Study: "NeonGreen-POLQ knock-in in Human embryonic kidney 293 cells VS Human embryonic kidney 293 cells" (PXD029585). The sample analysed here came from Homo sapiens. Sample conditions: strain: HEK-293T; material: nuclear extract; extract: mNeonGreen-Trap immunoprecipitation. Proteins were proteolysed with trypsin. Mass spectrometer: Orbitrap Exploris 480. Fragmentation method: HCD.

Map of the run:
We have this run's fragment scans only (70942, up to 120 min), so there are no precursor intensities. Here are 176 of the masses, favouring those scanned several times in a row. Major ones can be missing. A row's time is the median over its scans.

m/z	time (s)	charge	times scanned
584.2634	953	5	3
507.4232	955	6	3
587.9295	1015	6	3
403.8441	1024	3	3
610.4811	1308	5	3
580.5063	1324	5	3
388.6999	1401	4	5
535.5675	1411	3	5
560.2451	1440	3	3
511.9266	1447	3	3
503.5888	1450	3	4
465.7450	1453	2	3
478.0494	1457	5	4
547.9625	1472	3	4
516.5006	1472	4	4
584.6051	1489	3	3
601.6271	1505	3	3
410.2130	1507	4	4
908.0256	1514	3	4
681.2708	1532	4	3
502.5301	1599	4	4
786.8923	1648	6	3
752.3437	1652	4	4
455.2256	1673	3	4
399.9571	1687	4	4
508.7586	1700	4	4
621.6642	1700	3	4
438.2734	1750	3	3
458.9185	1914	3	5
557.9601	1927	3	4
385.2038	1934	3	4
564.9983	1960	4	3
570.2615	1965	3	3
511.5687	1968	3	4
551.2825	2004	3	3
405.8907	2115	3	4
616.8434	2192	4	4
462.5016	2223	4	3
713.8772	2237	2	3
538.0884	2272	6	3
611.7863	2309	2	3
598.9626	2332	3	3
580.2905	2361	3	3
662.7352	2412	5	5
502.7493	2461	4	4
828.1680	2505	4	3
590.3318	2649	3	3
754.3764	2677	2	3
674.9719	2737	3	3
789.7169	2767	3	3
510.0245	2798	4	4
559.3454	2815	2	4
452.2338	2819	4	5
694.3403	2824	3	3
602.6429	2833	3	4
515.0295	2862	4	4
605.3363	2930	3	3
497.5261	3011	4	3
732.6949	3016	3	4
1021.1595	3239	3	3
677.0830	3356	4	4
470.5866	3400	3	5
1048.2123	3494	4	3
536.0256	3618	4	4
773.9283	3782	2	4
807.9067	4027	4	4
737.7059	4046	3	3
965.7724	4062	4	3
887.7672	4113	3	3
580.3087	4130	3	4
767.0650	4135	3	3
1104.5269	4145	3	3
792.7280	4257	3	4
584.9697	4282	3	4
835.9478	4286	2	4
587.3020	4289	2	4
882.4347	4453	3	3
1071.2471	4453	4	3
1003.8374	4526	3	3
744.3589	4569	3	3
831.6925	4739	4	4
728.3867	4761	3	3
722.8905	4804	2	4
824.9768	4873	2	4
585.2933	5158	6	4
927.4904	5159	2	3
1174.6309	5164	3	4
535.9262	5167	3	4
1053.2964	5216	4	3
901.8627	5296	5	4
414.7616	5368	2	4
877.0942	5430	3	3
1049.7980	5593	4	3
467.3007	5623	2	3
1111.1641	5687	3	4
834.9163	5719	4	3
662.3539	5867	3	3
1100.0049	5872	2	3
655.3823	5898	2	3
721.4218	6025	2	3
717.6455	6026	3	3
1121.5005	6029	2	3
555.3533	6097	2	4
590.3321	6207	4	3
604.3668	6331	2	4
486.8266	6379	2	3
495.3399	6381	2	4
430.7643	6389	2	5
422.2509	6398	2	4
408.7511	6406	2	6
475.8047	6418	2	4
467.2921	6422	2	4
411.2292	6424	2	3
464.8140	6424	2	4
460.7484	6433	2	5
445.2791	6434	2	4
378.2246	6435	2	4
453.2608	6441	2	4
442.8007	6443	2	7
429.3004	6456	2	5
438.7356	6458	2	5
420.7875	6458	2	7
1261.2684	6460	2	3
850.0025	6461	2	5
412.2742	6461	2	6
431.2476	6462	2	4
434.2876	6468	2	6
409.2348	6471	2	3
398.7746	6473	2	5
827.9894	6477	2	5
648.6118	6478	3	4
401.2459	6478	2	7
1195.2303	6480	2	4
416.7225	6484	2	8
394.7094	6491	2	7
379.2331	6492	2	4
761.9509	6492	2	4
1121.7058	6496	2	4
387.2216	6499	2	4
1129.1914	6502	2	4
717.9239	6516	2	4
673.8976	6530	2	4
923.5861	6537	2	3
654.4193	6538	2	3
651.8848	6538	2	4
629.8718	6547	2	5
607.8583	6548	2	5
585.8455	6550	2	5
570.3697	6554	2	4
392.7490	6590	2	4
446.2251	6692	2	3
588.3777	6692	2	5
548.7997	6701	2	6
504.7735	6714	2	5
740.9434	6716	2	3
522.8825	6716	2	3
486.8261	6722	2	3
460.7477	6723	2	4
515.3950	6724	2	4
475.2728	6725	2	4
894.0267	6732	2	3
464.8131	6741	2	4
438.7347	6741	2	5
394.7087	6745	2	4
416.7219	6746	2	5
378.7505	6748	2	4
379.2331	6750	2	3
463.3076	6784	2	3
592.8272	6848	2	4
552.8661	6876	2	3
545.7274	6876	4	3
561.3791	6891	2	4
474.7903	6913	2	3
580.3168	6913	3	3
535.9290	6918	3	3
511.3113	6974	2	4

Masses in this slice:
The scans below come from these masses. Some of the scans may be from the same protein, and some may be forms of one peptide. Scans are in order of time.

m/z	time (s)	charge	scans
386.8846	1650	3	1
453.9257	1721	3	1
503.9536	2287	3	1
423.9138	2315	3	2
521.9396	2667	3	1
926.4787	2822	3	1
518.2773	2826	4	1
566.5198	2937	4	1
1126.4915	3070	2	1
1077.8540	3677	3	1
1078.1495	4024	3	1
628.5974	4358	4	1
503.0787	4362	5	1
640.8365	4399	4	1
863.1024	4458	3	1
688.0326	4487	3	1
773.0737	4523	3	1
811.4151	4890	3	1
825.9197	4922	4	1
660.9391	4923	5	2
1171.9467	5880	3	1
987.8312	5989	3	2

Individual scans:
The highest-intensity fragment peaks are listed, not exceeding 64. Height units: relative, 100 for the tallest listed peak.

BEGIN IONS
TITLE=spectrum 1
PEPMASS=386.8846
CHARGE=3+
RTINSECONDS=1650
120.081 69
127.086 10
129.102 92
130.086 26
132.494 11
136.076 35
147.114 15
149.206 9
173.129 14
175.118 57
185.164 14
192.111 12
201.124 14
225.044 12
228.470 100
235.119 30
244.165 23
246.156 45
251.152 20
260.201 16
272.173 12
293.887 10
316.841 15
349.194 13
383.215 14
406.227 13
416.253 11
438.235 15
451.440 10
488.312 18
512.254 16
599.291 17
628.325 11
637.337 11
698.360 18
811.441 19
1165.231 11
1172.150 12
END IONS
Peak identities: no assignments
Candidate sequences: none found

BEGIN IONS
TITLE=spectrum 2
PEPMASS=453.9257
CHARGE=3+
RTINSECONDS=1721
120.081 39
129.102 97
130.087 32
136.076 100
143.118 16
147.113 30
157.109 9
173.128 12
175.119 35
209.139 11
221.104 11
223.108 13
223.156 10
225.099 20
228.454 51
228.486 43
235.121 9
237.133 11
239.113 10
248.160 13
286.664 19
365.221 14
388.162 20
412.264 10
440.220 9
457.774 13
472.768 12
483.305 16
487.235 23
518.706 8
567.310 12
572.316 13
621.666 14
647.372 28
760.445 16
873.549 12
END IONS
Peak identities: 129.10 [y1-H2O+] | 130.09 [y1-NH3+] | 136.08 [imm(Y)] | 147.11 [y1+] | 223.11 [a2+] | 248.16 [y2+] | 388.16 [b3+] | 487.24 [b4+] | 647.37 [y6+] | 760.45 [y7+] | 873.55 [y8+]
Candidate sequences:
1. YSHVILGDKVTK [confident]
From: MAX gene-associated protein (MGA, Q8IWI9)

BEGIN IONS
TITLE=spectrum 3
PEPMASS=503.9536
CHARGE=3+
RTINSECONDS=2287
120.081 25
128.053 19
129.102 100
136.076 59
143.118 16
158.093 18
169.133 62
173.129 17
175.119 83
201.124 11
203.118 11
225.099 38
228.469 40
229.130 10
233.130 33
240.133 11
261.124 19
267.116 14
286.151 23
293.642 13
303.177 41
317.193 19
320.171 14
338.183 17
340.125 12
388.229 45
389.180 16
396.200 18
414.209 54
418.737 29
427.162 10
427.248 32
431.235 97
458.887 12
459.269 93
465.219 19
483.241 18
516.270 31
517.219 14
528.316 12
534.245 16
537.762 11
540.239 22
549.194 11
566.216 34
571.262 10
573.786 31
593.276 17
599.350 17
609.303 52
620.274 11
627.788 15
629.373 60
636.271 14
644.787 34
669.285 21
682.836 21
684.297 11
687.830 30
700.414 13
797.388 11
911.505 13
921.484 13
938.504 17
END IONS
Peak identities: 158.09 [y1-NH3+] | 175.12 [y1+] | 229.13 [y2-NH3+] | 317.19 [y3+] | 388.23 [y4+] | 459.27 [y5+] | 528.32 [b6+] | 599.35 [b7+] | 629.37 [y7+] | 700.41 [y8+] | 911.51 [y10+] | 921.48 [b11-NH3+] | 938.50 [b11+]
Candidate sequences:
1. KGTGIAAQT(-h2o)AGIAAAAR [fairly confident]
From: Small ribosomal subunit protein uS11m (MRPS11, P82912)

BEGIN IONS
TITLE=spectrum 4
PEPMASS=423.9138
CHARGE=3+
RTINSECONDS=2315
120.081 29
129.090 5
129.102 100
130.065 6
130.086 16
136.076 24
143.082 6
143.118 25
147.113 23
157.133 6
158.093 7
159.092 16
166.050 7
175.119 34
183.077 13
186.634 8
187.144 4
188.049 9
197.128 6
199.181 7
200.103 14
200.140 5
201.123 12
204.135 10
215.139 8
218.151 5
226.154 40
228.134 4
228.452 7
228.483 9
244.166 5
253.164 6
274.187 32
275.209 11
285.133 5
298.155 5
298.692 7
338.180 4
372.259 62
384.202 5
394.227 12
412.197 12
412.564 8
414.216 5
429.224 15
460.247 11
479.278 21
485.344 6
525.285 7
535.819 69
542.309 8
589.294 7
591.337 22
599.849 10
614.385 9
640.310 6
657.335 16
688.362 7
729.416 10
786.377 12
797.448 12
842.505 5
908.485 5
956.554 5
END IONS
Peak identities: 158.09 [y1-NH3+] | 175.12 [y1+] | 183.08 [b2-NH3+] | 200.10 [b2+] | 274.19 [y2+] | 460.25 [y4+] | 479.28 [y8++] | 535.82 [y9++] | 589.29 [y5+] | 591.34 [y10-NH3++] | 599.85 [y10++] | 688.36 [y6+]
Candidate sequences:
1. AQLLRVEGEVR [confident]
From: NLR family member X1 (NLRX1, Q86UT6)

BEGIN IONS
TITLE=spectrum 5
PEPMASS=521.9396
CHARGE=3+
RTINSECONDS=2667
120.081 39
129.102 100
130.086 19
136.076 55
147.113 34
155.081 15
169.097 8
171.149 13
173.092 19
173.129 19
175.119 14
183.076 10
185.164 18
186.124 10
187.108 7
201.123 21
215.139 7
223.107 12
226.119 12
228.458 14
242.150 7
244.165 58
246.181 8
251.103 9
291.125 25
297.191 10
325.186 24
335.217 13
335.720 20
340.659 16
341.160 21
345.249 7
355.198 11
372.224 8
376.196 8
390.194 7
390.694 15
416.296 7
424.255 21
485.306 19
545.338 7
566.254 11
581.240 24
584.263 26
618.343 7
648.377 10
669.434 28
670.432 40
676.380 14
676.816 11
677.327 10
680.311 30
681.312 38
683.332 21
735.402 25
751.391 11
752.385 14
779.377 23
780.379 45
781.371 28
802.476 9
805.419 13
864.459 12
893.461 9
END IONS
Peak identities: 129.10 [y1-H2O+] | 130.09 [y1-NH3+] | 147.11 [y1+] | 201.12 [a2+] | 416.30 [y3+] | 545.34 [y4+] | 676.38 [y5+] | 805.42 [y6+]
Candidate sequences:
1. DLKDSSIEMELRK [fairly confident]
From: MAX gene-associated protein (MGA, Q8IWI9)

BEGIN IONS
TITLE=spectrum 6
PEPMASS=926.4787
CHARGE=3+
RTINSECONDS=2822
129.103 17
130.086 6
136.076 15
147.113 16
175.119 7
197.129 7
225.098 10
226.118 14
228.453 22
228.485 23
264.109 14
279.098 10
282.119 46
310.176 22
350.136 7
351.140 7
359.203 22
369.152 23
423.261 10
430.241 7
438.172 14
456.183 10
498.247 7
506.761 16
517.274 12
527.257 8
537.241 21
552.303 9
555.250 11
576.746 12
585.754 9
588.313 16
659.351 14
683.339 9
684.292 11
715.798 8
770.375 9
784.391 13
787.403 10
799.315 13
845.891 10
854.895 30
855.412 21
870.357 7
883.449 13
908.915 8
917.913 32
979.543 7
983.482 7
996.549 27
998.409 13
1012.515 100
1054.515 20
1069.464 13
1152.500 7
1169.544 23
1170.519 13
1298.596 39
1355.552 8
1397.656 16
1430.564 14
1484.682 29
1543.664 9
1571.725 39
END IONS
Peak identities: 175.12 [y1+] | 359.20 [y3+] | 430.24 [y4+] | 498.25 [y10-NH3++] | 506.76 [y10++] | 517.27 [y5+] | 588.31 [y6+] | 659.35 [y7+] | 770.38 [y8-NH3+] | 787.40 [y8+] | 996.55 [b9+] | 1012.52 [y10+]
Candidate sequences:
1. AALQQKENLPVSSDGNLPQQAASAPSR [fairly confident]
From: Apoptosis-stimulating of p53 protein 2 (TP53BP2, Q13625)

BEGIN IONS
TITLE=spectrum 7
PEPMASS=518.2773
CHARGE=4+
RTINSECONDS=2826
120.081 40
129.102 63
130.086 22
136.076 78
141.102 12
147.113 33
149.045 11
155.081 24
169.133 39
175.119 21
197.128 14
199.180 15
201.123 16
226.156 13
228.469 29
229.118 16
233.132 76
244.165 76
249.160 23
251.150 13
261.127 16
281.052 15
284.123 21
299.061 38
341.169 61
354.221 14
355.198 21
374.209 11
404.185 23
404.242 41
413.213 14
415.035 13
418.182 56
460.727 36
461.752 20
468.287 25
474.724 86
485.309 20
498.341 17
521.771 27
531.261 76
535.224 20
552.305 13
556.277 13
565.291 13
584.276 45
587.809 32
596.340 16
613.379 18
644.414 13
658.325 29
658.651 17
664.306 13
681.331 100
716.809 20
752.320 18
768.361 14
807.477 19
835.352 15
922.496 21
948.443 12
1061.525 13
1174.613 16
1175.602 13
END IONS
Peak identities: 120.08 [imm(F)] | 129.10 [y1-H2O+] | 130.09 [y1-NH3+] | 147.11 [y1+] | 226.16 [y2-H2O+] | 244.17 [y2+] | 284.12 [int PGE] | 355.20 [y3-NH3+] | 418.18 [b8++] | 474.72 [b9++] | 485.31 [y4+] | 531.26 [b10++] | 587.81 [b11++] | 596.34 [y5-NH3+] | 835.35 [b8+] | 948.44 [b9+] | 1061.53 [b10+] | 1174.61 [b11+]
Candidate sequences:
1. GNGHFQGHLLLPGEQIQPK [fairly confident]
From: MAX gene-associated protein (MGA, Q8IWI9)

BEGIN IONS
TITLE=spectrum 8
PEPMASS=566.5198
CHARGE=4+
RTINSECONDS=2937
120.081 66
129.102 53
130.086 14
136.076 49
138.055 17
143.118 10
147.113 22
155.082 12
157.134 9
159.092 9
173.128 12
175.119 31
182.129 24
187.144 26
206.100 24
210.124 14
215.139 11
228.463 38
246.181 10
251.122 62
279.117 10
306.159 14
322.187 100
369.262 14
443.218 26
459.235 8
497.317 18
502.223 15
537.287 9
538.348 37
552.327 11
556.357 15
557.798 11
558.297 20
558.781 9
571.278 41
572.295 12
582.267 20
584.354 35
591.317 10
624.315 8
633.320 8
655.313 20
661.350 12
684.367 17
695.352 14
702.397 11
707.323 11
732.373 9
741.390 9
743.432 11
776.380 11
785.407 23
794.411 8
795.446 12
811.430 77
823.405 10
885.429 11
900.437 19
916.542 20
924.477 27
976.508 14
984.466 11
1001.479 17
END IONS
Peak identities: 120.08 [imm(F)] | 175.12 [y1+] | 251.12 [a2+] | 279.12 [b2+] | 306.16 [y2+] | 443.22 [y3+] | 459.24 [int NTSR] | 571.28 [y4+] | 624.32 [y16+++] | 684.37 [y5+] | 707.32 [y12++] | 785.41 [y6+] | 885.43 [y15++] | 900.44 [y7+] | 984.47 [y8-NH3+] | 1001.48 [y8+]
Candidate sequences:
1. MFNTSRIPGEETDTIQHMR [confident]
From: Carnitine O-palmitoyltransferase 1, liver isoform (CPT1A, P50416)

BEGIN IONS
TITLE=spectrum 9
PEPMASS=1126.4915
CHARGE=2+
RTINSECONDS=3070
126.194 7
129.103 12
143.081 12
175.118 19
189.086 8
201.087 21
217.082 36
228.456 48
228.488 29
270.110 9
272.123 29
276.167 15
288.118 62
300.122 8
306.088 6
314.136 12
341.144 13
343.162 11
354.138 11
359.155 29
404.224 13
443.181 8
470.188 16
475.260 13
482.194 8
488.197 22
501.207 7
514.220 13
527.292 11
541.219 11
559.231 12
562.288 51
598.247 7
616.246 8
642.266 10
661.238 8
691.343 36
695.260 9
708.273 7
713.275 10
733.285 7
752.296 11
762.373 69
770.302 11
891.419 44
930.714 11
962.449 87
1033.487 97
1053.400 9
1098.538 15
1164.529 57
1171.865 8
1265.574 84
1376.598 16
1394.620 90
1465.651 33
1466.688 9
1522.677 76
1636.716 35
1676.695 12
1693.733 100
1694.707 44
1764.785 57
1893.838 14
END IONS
Peak identities: 143.08 [int AA] | 175.12 [y1+] | 189.09 [a2+] | 201.09 [int EA] | 217.08 [b2+] | 270.11 [b3-H2O+] | 272.12 [int EAA] | 276.17 [y2+] | 288.12 [b3+] | 341.14 [b4-H2O+] | 343.16 [int AAEA] | 359.16 [b4+] | 404.22 [y3+] | 470.19 [b5-H2O+] | 475.26 [y4+] | 488.20 [b5+] | 541.22 [b6-H2O+] | 559.23 [b6+] | 562.29 [y5+] | 598.25 [b7-H2O+] | 691.34 [y6+] | 713.28 [b8-NH3+] | 762.37 [y7+] | 770.30 [b9-NH3+] | 891.42 [y8+] | 962.45 [y9+] | 1033.49 [y10+] | 1164.53 [y11+] | 1265.57 [y12+] | 1376.60 [y13-H2O+] | 1394.62 [y13+] | 1465.65 [y14+] | 1522.68 [y15+] | 1636.72 [y16+] | 1676.70 [y17-NH3+] | 1693.73 [y17+] | 1764.79 [y18+] | 1893.84 [y19+]
Candidate sequences:
1. SEAAEAGNGAETMAAEAESAQTR [confident]
From: A-kinase anchor protein 8 (AKAP8, O43823)

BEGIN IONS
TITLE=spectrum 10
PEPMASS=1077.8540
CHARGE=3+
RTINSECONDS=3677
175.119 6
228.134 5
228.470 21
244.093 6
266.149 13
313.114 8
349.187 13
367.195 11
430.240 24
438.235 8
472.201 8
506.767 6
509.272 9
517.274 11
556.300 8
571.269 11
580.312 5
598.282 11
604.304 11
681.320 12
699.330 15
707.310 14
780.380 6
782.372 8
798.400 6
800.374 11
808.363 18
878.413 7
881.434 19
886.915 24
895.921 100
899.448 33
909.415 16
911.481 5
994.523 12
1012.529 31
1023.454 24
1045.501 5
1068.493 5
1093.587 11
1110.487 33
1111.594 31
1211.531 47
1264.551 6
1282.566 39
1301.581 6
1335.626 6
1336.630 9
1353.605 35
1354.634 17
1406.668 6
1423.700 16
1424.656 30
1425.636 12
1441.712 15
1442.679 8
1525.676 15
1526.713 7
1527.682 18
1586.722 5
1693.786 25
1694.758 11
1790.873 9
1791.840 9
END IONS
Peak identities: 175.12 [y1+] | 228.13 [int VQ] | 244.09 [int QD] | 266.15 [int PPA] | 367.20 [int PPAT] | 430.24 [y4+] | 438.24 [int PPATA] | 472.20 [b5+] | 509.27 [int PPATAA] | 517.27 [y5+] | 571.27 [b6+] | 598.28 [int PSGEVQ] | 604.30 [y6+] | 681.32 [b7-H2O+] | 699.33 [b7+] | 707.31 [y7+] | 782.37 [b8-H2O+] | 800.37 [b8+] | 808.36 [y8+] | 881.43 [b9-H2O+] | 886.92 [y19-H2O++] | 895.92 [y19++] | 899.45 [b9+] | 909.42 [y9+] | 994.52 [b10-H2O+] | 1012.53 [b10+] | 1023.45 [y10+] | 1093.59 [b11-H2O+] | 1110.49 [y11+] | 1111.59 [b11+] | 1211.53 [y12+] | 1264.55 [y13-H2O+] | 1282.57 [y13+] | 1353.61 [y14+] | 1423.70 [b14-H2O+] | 1424.66 [y15+] | 1441.71 [b14+] | 1525.68 [y16+] | 1693.79 [y18+] | 1790.87 [b18-NH3+]
Candidate sequences:
1. TPSGEVQTVLVQDSPPATAAATSNTTCSSPASR [confident]
From: Transcription factor Sp2 (SP2, Q02086)

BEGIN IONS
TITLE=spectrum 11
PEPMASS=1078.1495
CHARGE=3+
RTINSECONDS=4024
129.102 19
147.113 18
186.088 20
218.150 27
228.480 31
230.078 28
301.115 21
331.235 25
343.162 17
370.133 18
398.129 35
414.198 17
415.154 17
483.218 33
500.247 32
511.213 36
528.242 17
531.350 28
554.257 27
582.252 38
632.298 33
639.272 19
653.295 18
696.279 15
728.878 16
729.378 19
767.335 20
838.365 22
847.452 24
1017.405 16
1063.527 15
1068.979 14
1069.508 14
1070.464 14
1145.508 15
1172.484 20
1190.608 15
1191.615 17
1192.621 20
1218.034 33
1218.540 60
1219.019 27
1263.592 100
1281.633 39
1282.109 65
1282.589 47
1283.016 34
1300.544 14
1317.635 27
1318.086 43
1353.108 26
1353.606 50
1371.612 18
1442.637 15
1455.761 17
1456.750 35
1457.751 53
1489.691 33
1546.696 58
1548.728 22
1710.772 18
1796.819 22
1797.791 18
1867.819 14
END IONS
Peak identities: 129.10 [y1-H2O+] | 147.11 [y1+] | 186.09 [b2+] | 218.15 [y2+] | 230.08 [int DGG] | 301.12 [b3+] | 331.24 [y3+] | 343.16 [int DGGL] | 398.13 [b5-NH3+] | 415.15 [b5+] | 500.25 [a6+] | 511.21 [b6-NH3+] | 528.24 [b6+] | 531.35 [y5+] | 582.25 [b7-NH3+] | 632.30 [y12++] | 639.27 [int PAMHMA] | 653.30 [b8-NH3+] | 847.45 [y8+] | 1063.53 [y10+] | 1218.03 [y23++] | 1218.54 [y23++ M+1] | 1263.59 [y12+] | 1353.11 [y27++] | 1353.61 [y27++ M+1] | 1489.69 [y14+] | 1546.70 [y15+] | 1796.82 [y17+] | 1867.82 [y18+]
Candidate sequences:
1. ANDGGLAAGAPAMHMASYGPEPCTDNSDSLIAK [confident]
From: A-kinase anchor protein 8 (AKAP8, O43823)

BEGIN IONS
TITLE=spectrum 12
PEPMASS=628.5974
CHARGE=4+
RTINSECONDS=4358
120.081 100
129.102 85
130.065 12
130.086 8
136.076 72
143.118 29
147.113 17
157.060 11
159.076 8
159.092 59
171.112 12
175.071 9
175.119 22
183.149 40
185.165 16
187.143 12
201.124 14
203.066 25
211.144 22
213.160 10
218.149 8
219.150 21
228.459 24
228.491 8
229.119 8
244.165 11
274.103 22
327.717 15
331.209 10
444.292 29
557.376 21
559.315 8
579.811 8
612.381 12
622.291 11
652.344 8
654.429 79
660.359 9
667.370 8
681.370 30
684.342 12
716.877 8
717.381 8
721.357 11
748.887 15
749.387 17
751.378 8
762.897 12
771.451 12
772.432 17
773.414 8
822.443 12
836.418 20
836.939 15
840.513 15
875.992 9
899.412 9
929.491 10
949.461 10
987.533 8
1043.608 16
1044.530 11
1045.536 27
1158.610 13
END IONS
Peak identities: 120.08 [imm(F)] | 136.08 [imm(Y)] | 143.12 [a2+] | 159.09 [imm(W)] | 171.11 [b2+] | 175.12 [y1+] | 183.15 [int PI-CO] | 185.17 [int LV-CO] | 211.14 [int PI] | 213.16 [int LV] | 327.72 [y6++] | 331.21 [y3+] | 444.29 [y4+] | 557.38 [y5+] | 652.34 [b16+++] | 654.43 [y6+] | 681.37 [b12++] | 762.90 [b13++] | 840.51 [y7+] | 875.99 [y14++]
Candidate sequences:
1. AVKEEGFPIRPHYFWPLLVGR [confident]
From: Leucine-rich PPR motif-containing protein, mitochondrial (LRPPRC, P42704)

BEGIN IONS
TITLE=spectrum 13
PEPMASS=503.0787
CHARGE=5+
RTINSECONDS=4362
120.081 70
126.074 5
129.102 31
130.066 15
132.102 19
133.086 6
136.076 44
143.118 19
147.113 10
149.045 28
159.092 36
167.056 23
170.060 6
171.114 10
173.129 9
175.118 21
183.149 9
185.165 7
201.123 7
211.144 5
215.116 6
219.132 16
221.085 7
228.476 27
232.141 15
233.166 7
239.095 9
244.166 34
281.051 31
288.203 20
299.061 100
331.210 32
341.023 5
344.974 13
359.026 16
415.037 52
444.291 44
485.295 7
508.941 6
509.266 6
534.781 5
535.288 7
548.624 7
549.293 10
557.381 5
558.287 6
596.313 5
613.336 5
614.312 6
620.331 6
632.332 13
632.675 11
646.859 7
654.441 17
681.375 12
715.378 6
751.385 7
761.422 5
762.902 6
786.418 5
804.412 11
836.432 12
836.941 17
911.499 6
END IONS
Same neutral mass as scan 12, at another charge and at about the same time. Shared peaks include scan 12's b2+, b12++, b13++, y1+, y3+, y4+, y5+ and y6+.
Peak identities: 120.08 [imm(F)] | 136.08 [imm(Y)] | 143.12 [a2+] | 159.09 [imm(W)] | 171.11 [b2+] | 175.12 [y1+] | 215.12 [y2-NH3+] | 232.14 [y2+] | 331.21 [y3+] | 444.29 [y4+] | 508.94 [b13+++] | 557.38 [y5+] | 596.31 [b6-H2O+] | 614.31 [b6+] | 654.44 [y6+] | 681.38 [b12++] | 762.90 [b13++] | 836.43 [b14++] | 836.94 [b14++ M+1]
Candidate sequences:
1. AVKEEGFPIRPHYFWPLLVGR [confident]
From: Leucine-rich PPR motif-containing protein, mitochondrial (LRPPRC, P42704)

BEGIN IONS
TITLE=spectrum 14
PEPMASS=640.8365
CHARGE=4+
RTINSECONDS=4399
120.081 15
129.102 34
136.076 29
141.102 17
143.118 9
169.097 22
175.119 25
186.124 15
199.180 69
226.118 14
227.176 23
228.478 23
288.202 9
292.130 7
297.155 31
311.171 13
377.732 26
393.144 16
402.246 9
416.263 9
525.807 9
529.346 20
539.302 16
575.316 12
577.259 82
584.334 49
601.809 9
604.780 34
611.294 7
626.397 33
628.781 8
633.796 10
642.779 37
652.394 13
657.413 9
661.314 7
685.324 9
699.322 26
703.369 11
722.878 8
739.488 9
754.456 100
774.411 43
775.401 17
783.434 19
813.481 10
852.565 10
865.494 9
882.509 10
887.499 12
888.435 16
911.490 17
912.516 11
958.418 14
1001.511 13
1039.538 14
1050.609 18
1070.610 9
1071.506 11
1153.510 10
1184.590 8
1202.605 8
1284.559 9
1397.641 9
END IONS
Peak identities: 175.12 [y1+] | 297.16 [int PAQ] | 377.73 [y6++] | 416.26 [y3+] | 525.81 [y9++] | 529.35 [y4+] | 642.78 [b12++] | 657.41 [y5+] | 699.32 [b13++] | 754.46 [y6+] | 865.49 [y7-NH3+] | 882.51 [y7+] | 1050.61 [y9+] | 1184.59 [b22-H2O++] | 1284.56 [b12+] | 1397.64 [b13+]
Candidate sequences:
1. KIEAAHCLACD(-h2o)M(ox)LIPAQPQLLQR [doubtful]
2. KIE(-h2o)AAHCLACDM(ox)LIPAQPQLLQR [doubtful]
From: A-kinase anchor protein 8 (AKAP8, O43823), if the peptide is right

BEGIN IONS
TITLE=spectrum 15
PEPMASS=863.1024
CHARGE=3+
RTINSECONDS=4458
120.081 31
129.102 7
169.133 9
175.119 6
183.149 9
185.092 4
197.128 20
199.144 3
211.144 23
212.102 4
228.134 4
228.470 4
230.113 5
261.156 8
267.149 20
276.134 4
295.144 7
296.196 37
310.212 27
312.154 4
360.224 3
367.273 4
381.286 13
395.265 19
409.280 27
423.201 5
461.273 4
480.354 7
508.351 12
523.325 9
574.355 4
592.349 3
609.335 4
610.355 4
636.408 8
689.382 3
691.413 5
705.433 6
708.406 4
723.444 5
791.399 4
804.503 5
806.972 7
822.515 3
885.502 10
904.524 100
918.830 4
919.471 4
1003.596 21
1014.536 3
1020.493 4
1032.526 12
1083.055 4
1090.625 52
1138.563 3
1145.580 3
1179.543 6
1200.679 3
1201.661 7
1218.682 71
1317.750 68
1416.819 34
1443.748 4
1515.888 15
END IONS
Peak identities: 120.08 [imm(F)] | 129.10 [y1-H2O+] | 261.16 [y2+] | 267.15 [a2+] | 295.14 [b2+] | 360.22 [y3+] | 423.20 [b3+] | 461.27 [y4+] | 574.36 [y5+] | 689.38 [y6+] | 885.50 [y8+] | 919.47 [y17++] | 1014.54 [y9+] | 1032.53 [y19++] | 1083.06 [y20++] | 1138.56 [y21-NH3++] | 1145.58 [y10+] | 1443.75 [y13+]
Candidate sequences:
1. FFQTPEGLSHGIQMEPVDLTVNK [confident]
From: Krueppel-like factor 3 (KLF3, P57682)
Likely interfering peptide: IPVVVQSVPVVYTAVR, charge 2, m/z 863.52; its peaks: 175.12 [y1+] | 211.14 [b2+] | 310.21 [b3+] | 409.28 [b4+] | 508.35 [b5+] | 609.34 [y5+] | 636.41 [b6+] | 708.41 [y6+] | 723.44 [b7+] | 904.52 [y8+] | 1003.60 [y9+] | 1090.63 [y10+] | 1218.68 [y11+] | 1317.75 [y12+] | 1416.82 [y13+] | 1515.89 [y14+]

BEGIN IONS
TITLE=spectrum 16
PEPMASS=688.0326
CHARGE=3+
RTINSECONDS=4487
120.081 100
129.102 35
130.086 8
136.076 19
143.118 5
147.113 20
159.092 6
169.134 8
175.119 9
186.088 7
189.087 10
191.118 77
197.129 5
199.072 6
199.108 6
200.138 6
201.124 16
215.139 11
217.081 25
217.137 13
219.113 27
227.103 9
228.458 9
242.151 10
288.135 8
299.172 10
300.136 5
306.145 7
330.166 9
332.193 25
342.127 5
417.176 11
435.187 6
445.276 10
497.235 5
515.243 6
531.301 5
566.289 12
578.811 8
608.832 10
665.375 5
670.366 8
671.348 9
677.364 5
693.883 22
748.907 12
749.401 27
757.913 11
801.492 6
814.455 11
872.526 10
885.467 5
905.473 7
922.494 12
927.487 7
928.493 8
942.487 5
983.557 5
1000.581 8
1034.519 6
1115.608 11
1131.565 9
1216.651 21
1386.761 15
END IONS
Peak identities: 120.08 [imm(F)] | 129.10 [y1-H2O+] | 130.09 [y1-NH3+] | 147.11 [y1+] | 186.09 [int QG] | 189.09 [int SE-CO] | 191.12 [a2+] | 197.13 [int LT-H2O] | 199.07 [int SE-H2O] | 215.14 [int LT] | 217.08 [int SE] | 219.11 [b2+] | 242.15 [int IQ] | 288.14 [b3-H2O+] | 299.17 [int IQG] | 306.15 [b3+] | 330.17 [int SEI] | 332.19 [y3+] | 417.18 [b4-H2O+] | 435.19 [b4+] | 445.28 [y4+] | 608.83 [y11++] | 665.38 [y12++] | 693.88 [y13++] | 748.91 [y14-H2O++] | 749.40 [y14-NH3++] | 757.91 [y14++] | 801.49 [y7+] | 814.46 [y15++] | 872.53 [y8+] | 922.49 [y17++] | 983.56 [y9-NH3+] | 1000.58 [y9+] | 1115.61 [y10+] | 1216.65 [y11+] | 1386.76 [y13+]
Candidate sequences:
1. AFSEIQGLTDQADKLIGQK [confident]
From: MAX gene-associated protein (MGA, Q8IWI9)

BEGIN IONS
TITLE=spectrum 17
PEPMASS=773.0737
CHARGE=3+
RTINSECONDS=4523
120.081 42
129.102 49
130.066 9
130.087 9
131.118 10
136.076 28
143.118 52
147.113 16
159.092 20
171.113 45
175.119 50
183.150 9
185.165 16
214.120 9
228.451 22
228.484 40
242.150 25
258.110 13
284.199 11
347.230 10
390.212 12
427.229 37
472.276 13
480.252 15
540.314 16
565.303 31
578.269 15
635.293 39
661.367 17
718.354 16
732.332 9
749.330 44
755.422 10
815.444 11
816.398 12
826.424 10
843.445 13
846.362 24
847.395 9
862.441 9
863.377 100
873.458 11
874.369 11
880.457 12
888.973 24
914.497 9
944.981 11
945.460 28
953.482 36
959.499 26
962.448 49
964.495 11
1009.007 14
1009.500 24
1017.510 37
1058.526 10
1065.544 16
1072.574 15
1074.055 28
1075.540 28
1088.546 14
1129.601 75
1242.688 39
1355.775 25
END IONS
Peak identities: 120.08 [imm(F)] | 143.12 [a2+] | 171.11 [b2+] | 175.12 [y1+] | 214.12 [int VN] | 242.15 [int LQ] | 258.11 [int QE] | 284.20 [b3+] | 390.21 [y3+] | 565.30 [b10++] | 578.27 [y5+] | 635.29 [y6+] | 749.33 [y7+] | 815.44 [y15++] | 846.36 [y8-NH3+] | 863.38 [y8+] | 880.46 [y16-NH3++] | 888.97 [y16++] | 944.98 [y17-NH3++] | 953.48 [y17++] | 962.45 [y9+] | 964.50 [b18++] | 1009.01 [y18-NH3++] | 1009.50 [y18-NH3++ M+1] | 1017.51 [y18++] | 1065.54 [y19-NH3++] | 1074.06 [y19++] | 1075.54 [y10+] | 1129.60 [b10+] | 1242.69 [b11+] | 1355.78 [b12+]
Candidate sequences:
1. AVLQEFGRIDILVNNGGMSQR [confident]
From: Dehydrogenase/reductase SDR family member 7 (DHRS7, Q9Y394)

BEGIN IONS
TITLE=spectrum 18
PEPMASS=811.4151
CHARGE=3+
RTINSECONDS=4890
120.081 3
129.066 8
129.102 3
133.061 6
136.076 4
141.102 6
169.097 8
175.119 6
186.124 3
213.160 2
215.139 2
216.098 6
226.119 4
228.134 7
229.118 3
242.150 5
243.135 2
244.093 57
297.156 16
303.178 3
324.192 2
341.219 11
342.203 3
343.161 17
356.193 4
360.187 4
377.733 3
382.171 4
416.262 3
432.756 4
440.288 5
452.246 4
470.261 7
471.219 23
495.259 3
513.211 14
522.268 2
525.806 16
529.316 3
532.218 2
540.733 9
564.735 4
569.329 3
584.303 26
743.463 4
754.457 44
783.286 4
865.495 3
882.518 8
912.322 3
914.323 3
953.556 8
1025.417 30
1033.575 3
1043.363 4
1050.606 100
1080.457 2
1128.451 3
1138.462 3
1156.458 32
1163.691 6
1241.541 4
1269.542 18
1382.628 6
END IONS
Peak identities: 141.10 [int PA-CO] | 169.10 [int PA] | 175.12 [y1+] | 215.14 [a2+] | 226.12 [int QP] | 242.15 [int QL] | 243.14 [b2+] | 297.16 [int PAQ] | 303.18 [y2+] | 377.73 [y6++] | 416.26 [y3+] | 522.27 [b5+] | 525.81 [y9++] | 754.46 [y6+] | 865.50 [y7-NH3+] | 882.52 [y7+] | 953.56 [y8+] | 1033.58 [y9-NH3+] | 1050.61 [y9+] | 1156.46 [b11+] | 1163.69 [y10+] | 1241.54 [a12+] | 1269.54 [b12+] | 1382.63 [b13+]
Candidate sequences:
1. IEAAHCLACD(-h2o)M(ox)LIPAQPQLLQR [leaning]
From: A-kinase anchor protein 8 (AKAP8, O43823), if the peptide is right

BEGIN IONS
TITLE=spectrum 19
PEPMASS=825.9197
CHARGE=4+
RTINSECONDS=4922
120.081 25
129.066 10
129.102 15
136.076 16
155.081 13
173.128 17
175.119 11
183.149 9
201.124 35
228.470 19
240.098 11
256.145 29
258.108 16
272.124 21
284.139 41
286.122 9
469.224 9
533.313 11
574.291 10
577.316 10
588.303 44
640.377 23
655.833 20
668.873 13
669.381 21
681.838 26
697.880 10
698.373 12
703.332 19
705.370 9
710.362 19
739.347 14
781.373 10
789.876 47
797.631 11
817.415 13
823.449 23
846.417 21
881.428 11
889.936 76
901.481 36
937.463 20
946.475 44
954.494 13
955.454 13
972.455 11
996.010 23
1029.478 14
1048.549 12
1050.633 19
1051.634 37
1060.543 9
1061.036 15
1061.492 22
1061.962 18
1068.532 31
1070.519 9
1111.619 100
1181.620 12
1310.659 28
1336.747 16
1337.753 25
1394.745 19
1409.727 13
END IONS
Peak identities: 173.13 [a2+] | 175.12 [y1+] | 201.12 [b2+] | 469.22 [y8++] | 574.29 [y10++] | 588.30 [y5+] | 655.83 [b13++] | 681.84 [y12++] | 703.33 [y6+] | 705.37 [b14++] | 710.36 [b7+] | 739.35 [y13++] | 789.88 [y14++] | 823.45 [b8+] | 846.42 [y15++] | 881.43 [y16-NH3++] | 889.94 [y16++] | 937.46 [y17-H2O++] | 946.48 [y17++] | 954.49 [b9+] | 996.01 [y18++] | 1068.53 [b11+] | 1181.62 [b12+] | 1310.66 [b13+] | 1409.73 [b14+]
Candidate sequences:
1. LSAMHGLIMGGLEVISITDNTPIPHN(deam)GCRPR [confident]
From: Small ribosomal subunit protein uS11m (MRPS11, P82912)

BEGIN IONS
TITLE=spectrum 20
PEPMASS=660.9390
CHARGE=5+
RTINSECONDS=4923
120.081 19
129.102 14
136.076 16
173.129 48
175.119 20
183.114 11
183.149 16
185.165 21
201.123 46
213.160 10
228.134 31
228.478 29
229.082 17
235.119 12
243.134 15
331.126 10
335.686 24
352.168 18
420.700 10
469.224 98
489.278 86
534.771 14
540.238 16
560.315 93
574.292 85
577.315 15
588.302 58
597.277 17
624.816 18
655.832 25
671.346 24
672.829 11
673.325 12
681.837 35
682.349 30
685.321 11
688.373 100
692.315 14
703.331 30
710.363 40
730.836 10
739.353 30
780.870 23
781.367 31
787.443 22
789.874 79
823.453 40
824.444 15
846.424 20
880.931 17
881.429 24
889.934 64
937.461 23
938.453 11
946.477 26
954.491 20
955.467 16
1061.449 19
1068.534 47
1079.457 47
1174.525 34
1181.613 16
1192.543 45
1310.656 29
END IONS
The same neutral mass as scan 19, at another charge and at about the same time. Recurring here: scan 19's y8++, y10++, y12++, y13++, y14++, y15++, y16++ and y17++.
Peak identities: 173.13 [a2+] | 175.12 [y1+] | 183.11 [b2-H2O+] | 185.17 [int VI-CO] | 201.12 [b2+] | 213.16 [int VI] | 228.13 [int GGL] | 235.12 [int PH] | 243.13 [int LE] | 331.13 [int TDN] | 352.17 [y6++] | 420.70 [y7++] | 469.22 [y8++] | 534.77 [b11++] | 574.29 [y10++] | 588.30 [y5+] | 597.28 [b6+] | 624.82 [y11++] | 655.83 [b13++] | 672.83 [y12-H2O++] | 673.33 [y12-NH3++] | 681.84 [y12++] | 703.33 [y6+] | 710.36 [b7+] | 730.84 [y13-NH3++] | 739.35 [y13++] | 780.87 [y14-H2O++] | 781.37 [y14-NH3++] | 789.87 [y14++] | 823.45 [b8+] | 846.42 [y15++] | 880.93 [y16-H2O++] | 881.43 [y16-NH3++] | 889.93 [y16++] | 937.46 [y17-H2O++] | 946.48 [y17++] | 954.49 [b9+] | 1068.53 [b11+] | 1181.61 [b12+] | 1310.66 [b13+]
Candidate sequences:
1. LSAMHGLIMGGLEVISITDNTPIPHN(deam)GCRPR [confident]
From: Small ribosomal subunit protein uS11m (MRPS11, P82912)

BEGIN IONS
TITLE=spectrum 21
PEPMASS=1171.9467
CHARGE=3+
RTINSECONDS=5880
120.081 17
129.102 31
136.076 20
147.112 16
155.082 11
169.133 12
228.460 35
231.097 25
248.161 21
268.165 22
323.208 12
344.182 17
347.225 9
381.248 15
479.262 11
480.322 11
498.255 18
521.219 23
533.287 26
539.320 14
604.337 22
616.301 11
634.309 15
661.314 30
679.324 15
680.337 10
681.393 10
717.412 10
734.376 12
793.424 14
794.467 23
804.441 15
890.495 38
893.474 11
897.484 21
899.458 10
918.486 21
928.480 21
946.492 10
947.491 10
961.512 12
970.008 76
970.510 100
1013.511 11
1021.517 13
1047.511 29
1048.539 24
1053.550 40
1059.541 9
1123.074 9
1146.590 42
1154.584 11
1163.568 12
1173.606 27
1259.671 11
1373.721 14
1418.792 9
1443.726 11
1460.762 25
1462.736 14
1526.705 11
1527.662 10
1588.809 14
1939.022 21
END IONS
Peak identities: 129.10 [y1-H2O+] | 136.08 [imm(Y)] | 147.11 [y1+] | 155.08 [int PG] | 231.10 [b2+] | 248.16 [y2+] | 268.17 [int PGI] | 344.18 [b3+] | 347.23 [y3+] | 381.25 [int PGII] | 479.26 [int PGPVQ] | 498.26 [b5-H2O+] | 533.29 [y5+] | 604.34 [y6+] | 661.31 [b6-H2O+] | 679.32 [b6+] | 717.41 [y7+] | 804.44 [y8+] | 918.49 [y9+] | 928.48 [b9-H2O+] | 946.49 [b9+] | 947.49 [b9+ M+1] | 961.51 [y19-NH3++] | 970.01 [y19++] | 970.51 [y19++ M+1] | 1021.52 [y20++] | 1047.51 [y10+] | 1146.59 [y11+] | 1259.67 [y12+] | 1373.72 [y13+] | 1443.73 [y14-NH3+] | 1460.76 [y14+] | 1588.81 [y15+] | 1939.02 [y19+]
Candidate sequences:
1. TELATYPGIIVSNICPGPVQSNIVENSLAGEVTK [confident]
From: Dehydrogenase/reductase SDR family member 7 (DHRS7, Q9Y394)

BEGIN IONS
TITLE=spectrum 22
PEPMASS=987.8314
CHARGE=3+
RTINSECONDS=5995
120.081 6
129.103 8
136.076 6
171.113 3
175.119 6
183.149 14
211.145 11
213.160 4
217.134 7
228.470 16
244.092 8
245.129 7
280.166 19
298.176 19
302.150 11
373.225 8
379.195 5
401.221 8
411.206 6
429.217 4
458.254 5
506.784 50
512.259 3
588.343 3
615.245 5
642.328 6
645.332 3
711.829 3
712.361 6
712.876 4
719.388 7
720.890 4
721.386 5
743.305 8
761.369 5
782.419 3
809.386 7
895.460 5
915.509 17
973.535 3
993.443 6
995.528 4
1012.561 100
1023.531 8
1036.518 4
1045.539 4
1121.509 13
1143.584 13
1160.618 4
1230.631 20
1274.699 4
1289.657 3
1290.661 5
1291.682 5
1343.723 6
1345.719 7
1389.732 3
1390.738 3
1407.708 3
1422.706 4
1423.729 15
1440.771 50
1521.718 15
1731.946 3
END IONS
Peak identities: 120.08 [imm(F)] | 136.08 [imm(Y)] | 175.12 [y1+] | 183.15 [int PL-CO] | 211.15 [int PL] | 245.13 [y2-NH3+] | 280.17 [int PLS-H2O] | 298.18 [int PLS] | 302.15 [int PFG] | 379.20 [b3+] | 401.22 [y8-NH3++] | 429.22 [int PLSM] | 458.25 [y9++] | 506.78 [y10++] | 512.26 [b10-H3PO4++] | 588.34 [y6+] | 642.33 [b6-H3PO4+] | 711.83 [b13++] | 719.39 [y7+] | 720.89 [y14++] | 721.39 [y14++ M+1] | 761.37 [b14++] | 895.46 [b9-H3PO4+] | 915.51 [y9+] | 993.44 [b9+] | 995.53 [y10-NH3+] | 1012.56 [y10+] | 1023.53 [b10-H3PO4+] | 1121.51 [b10+] | 1230.63 [y12+] | 1343.72 [y13+] | 1423.73 [b14-H3PO4+] | 1440.77 [y14+] | 1521.72 [b14+]
Candidate sequences:
1. KYSPPS(ph)PGVQPFGVPLSMPPVMAAALSR [fairly confident]
2. KYS(ph)PPSPGVQPFGVPLSMPPVMAAALSR [doubtful]
From: Krueppel-like factor 3 (KLF3, P57682)

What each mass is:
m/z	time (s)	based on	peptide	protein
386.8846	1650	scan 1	unassigned	-
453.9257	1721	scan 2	YSHVILGDKVTK	MGA
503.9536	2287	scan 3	KGTGIAAQT(-h2o)AGIAAAAR	MRPS11
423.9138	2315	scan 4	AQLLRVEGEVR	NLRX1
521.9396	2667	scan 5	DLKDSSIEMELRK	MGA
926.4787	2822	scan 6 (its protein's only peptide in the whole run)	AALQQKENLPVSSDGNLPQQAASAPSR	TP53BP2 (rests on one peptide)
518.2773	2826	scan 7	GNGHFQGHLLLPGEQIQPK	MGA
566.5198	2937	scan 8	MFNTSRIPGEETDTIQHMR	CPT1A
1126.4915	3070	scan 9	SEAAEAGNGAETMAAEAESAQTR	AKAP8
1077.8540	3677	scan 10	TPSGEVQTVLVQDSPPATAAATSNTTCSSPASR	SP2
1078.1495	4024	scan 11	ANDGGLAAGAPAMHMASYGPEPCTDNSDSLIAK	AKAP8
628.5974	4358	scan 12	AVKEEGFPIRPHYFWPLLVGR	LRPPRC
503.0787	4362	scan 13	AVKEEGFPIRPHYFWPLLVGR	LRPPRC
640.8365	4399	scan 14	KIEAAHCLACD(-h2o)M(ox)LIPAQPQLLQR (only a guess)	AKAP8, if the peptide is right
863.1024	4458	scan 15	FFQTPEGLSHGIQMEPVDLTVNK	KLF3
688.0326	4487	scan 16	AFSEIQGLTDQADKLIGQK	MGA
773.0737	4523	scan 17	AVLQEFGRIDILVNNGGMSQR	DHRS7
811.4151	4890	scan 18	IEAAHCLACD(-h2o)M(ox)LIPAQPQLLQR (uncertain)	AKAP8, if the peptide is right
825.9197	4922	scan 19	LSAMHGLIMGGLEVISITDNTPIPHN(deam)GCRPR	MRPS11
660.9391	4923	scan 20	LSAMHGLIMGGLEVISITDNTPIPHN(deam)GCRPR	MRPS11
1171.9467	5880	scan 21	TELATYPGIIVSNICPGPVQSNIVENSLAGEVTK	DHRS7
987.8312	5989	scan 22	KYSPPS(ph)PGVQPFGVPLSMPPVMAAALSR (site uncertain)	KLF3

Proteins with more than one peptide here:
- Scans 2, 5, 7 and 16: 4 peptides of MAX gene-associated protein (MGA, Q8IWI9). These scans cover residues 929-940, 2266-2284, 2467-2485 and 2782-2794 of its 3065 residues.
- Scans 3, 19 and 20: 2 peptides of Small ribosomal subunit protein uS11m (MRPS11, P82912). These scans cover residues 122-138 and 159-189 of its 194 residues.
- Scans 9 and 11: 2 peptides of A-kinase anchor protein 8 (AKAP8, O43823). These scans cover residues 63-95 and 644-666 of its 692 residues. Scans 14 and 18 may belong here too.
- Scans 15 and 22: 2 peptides of Krueppel-like factor 3 (KLF3, P57682). These scans cover residues 46-68 and 106-133 of its 345 residues.
- Scans 17 and 21: 2 peptides of Dehydrogenase/reductase SDR family member 7 (DHRS7, Q9Y394). These scans cover residues 124-144 and 219-252 of its 339 residues.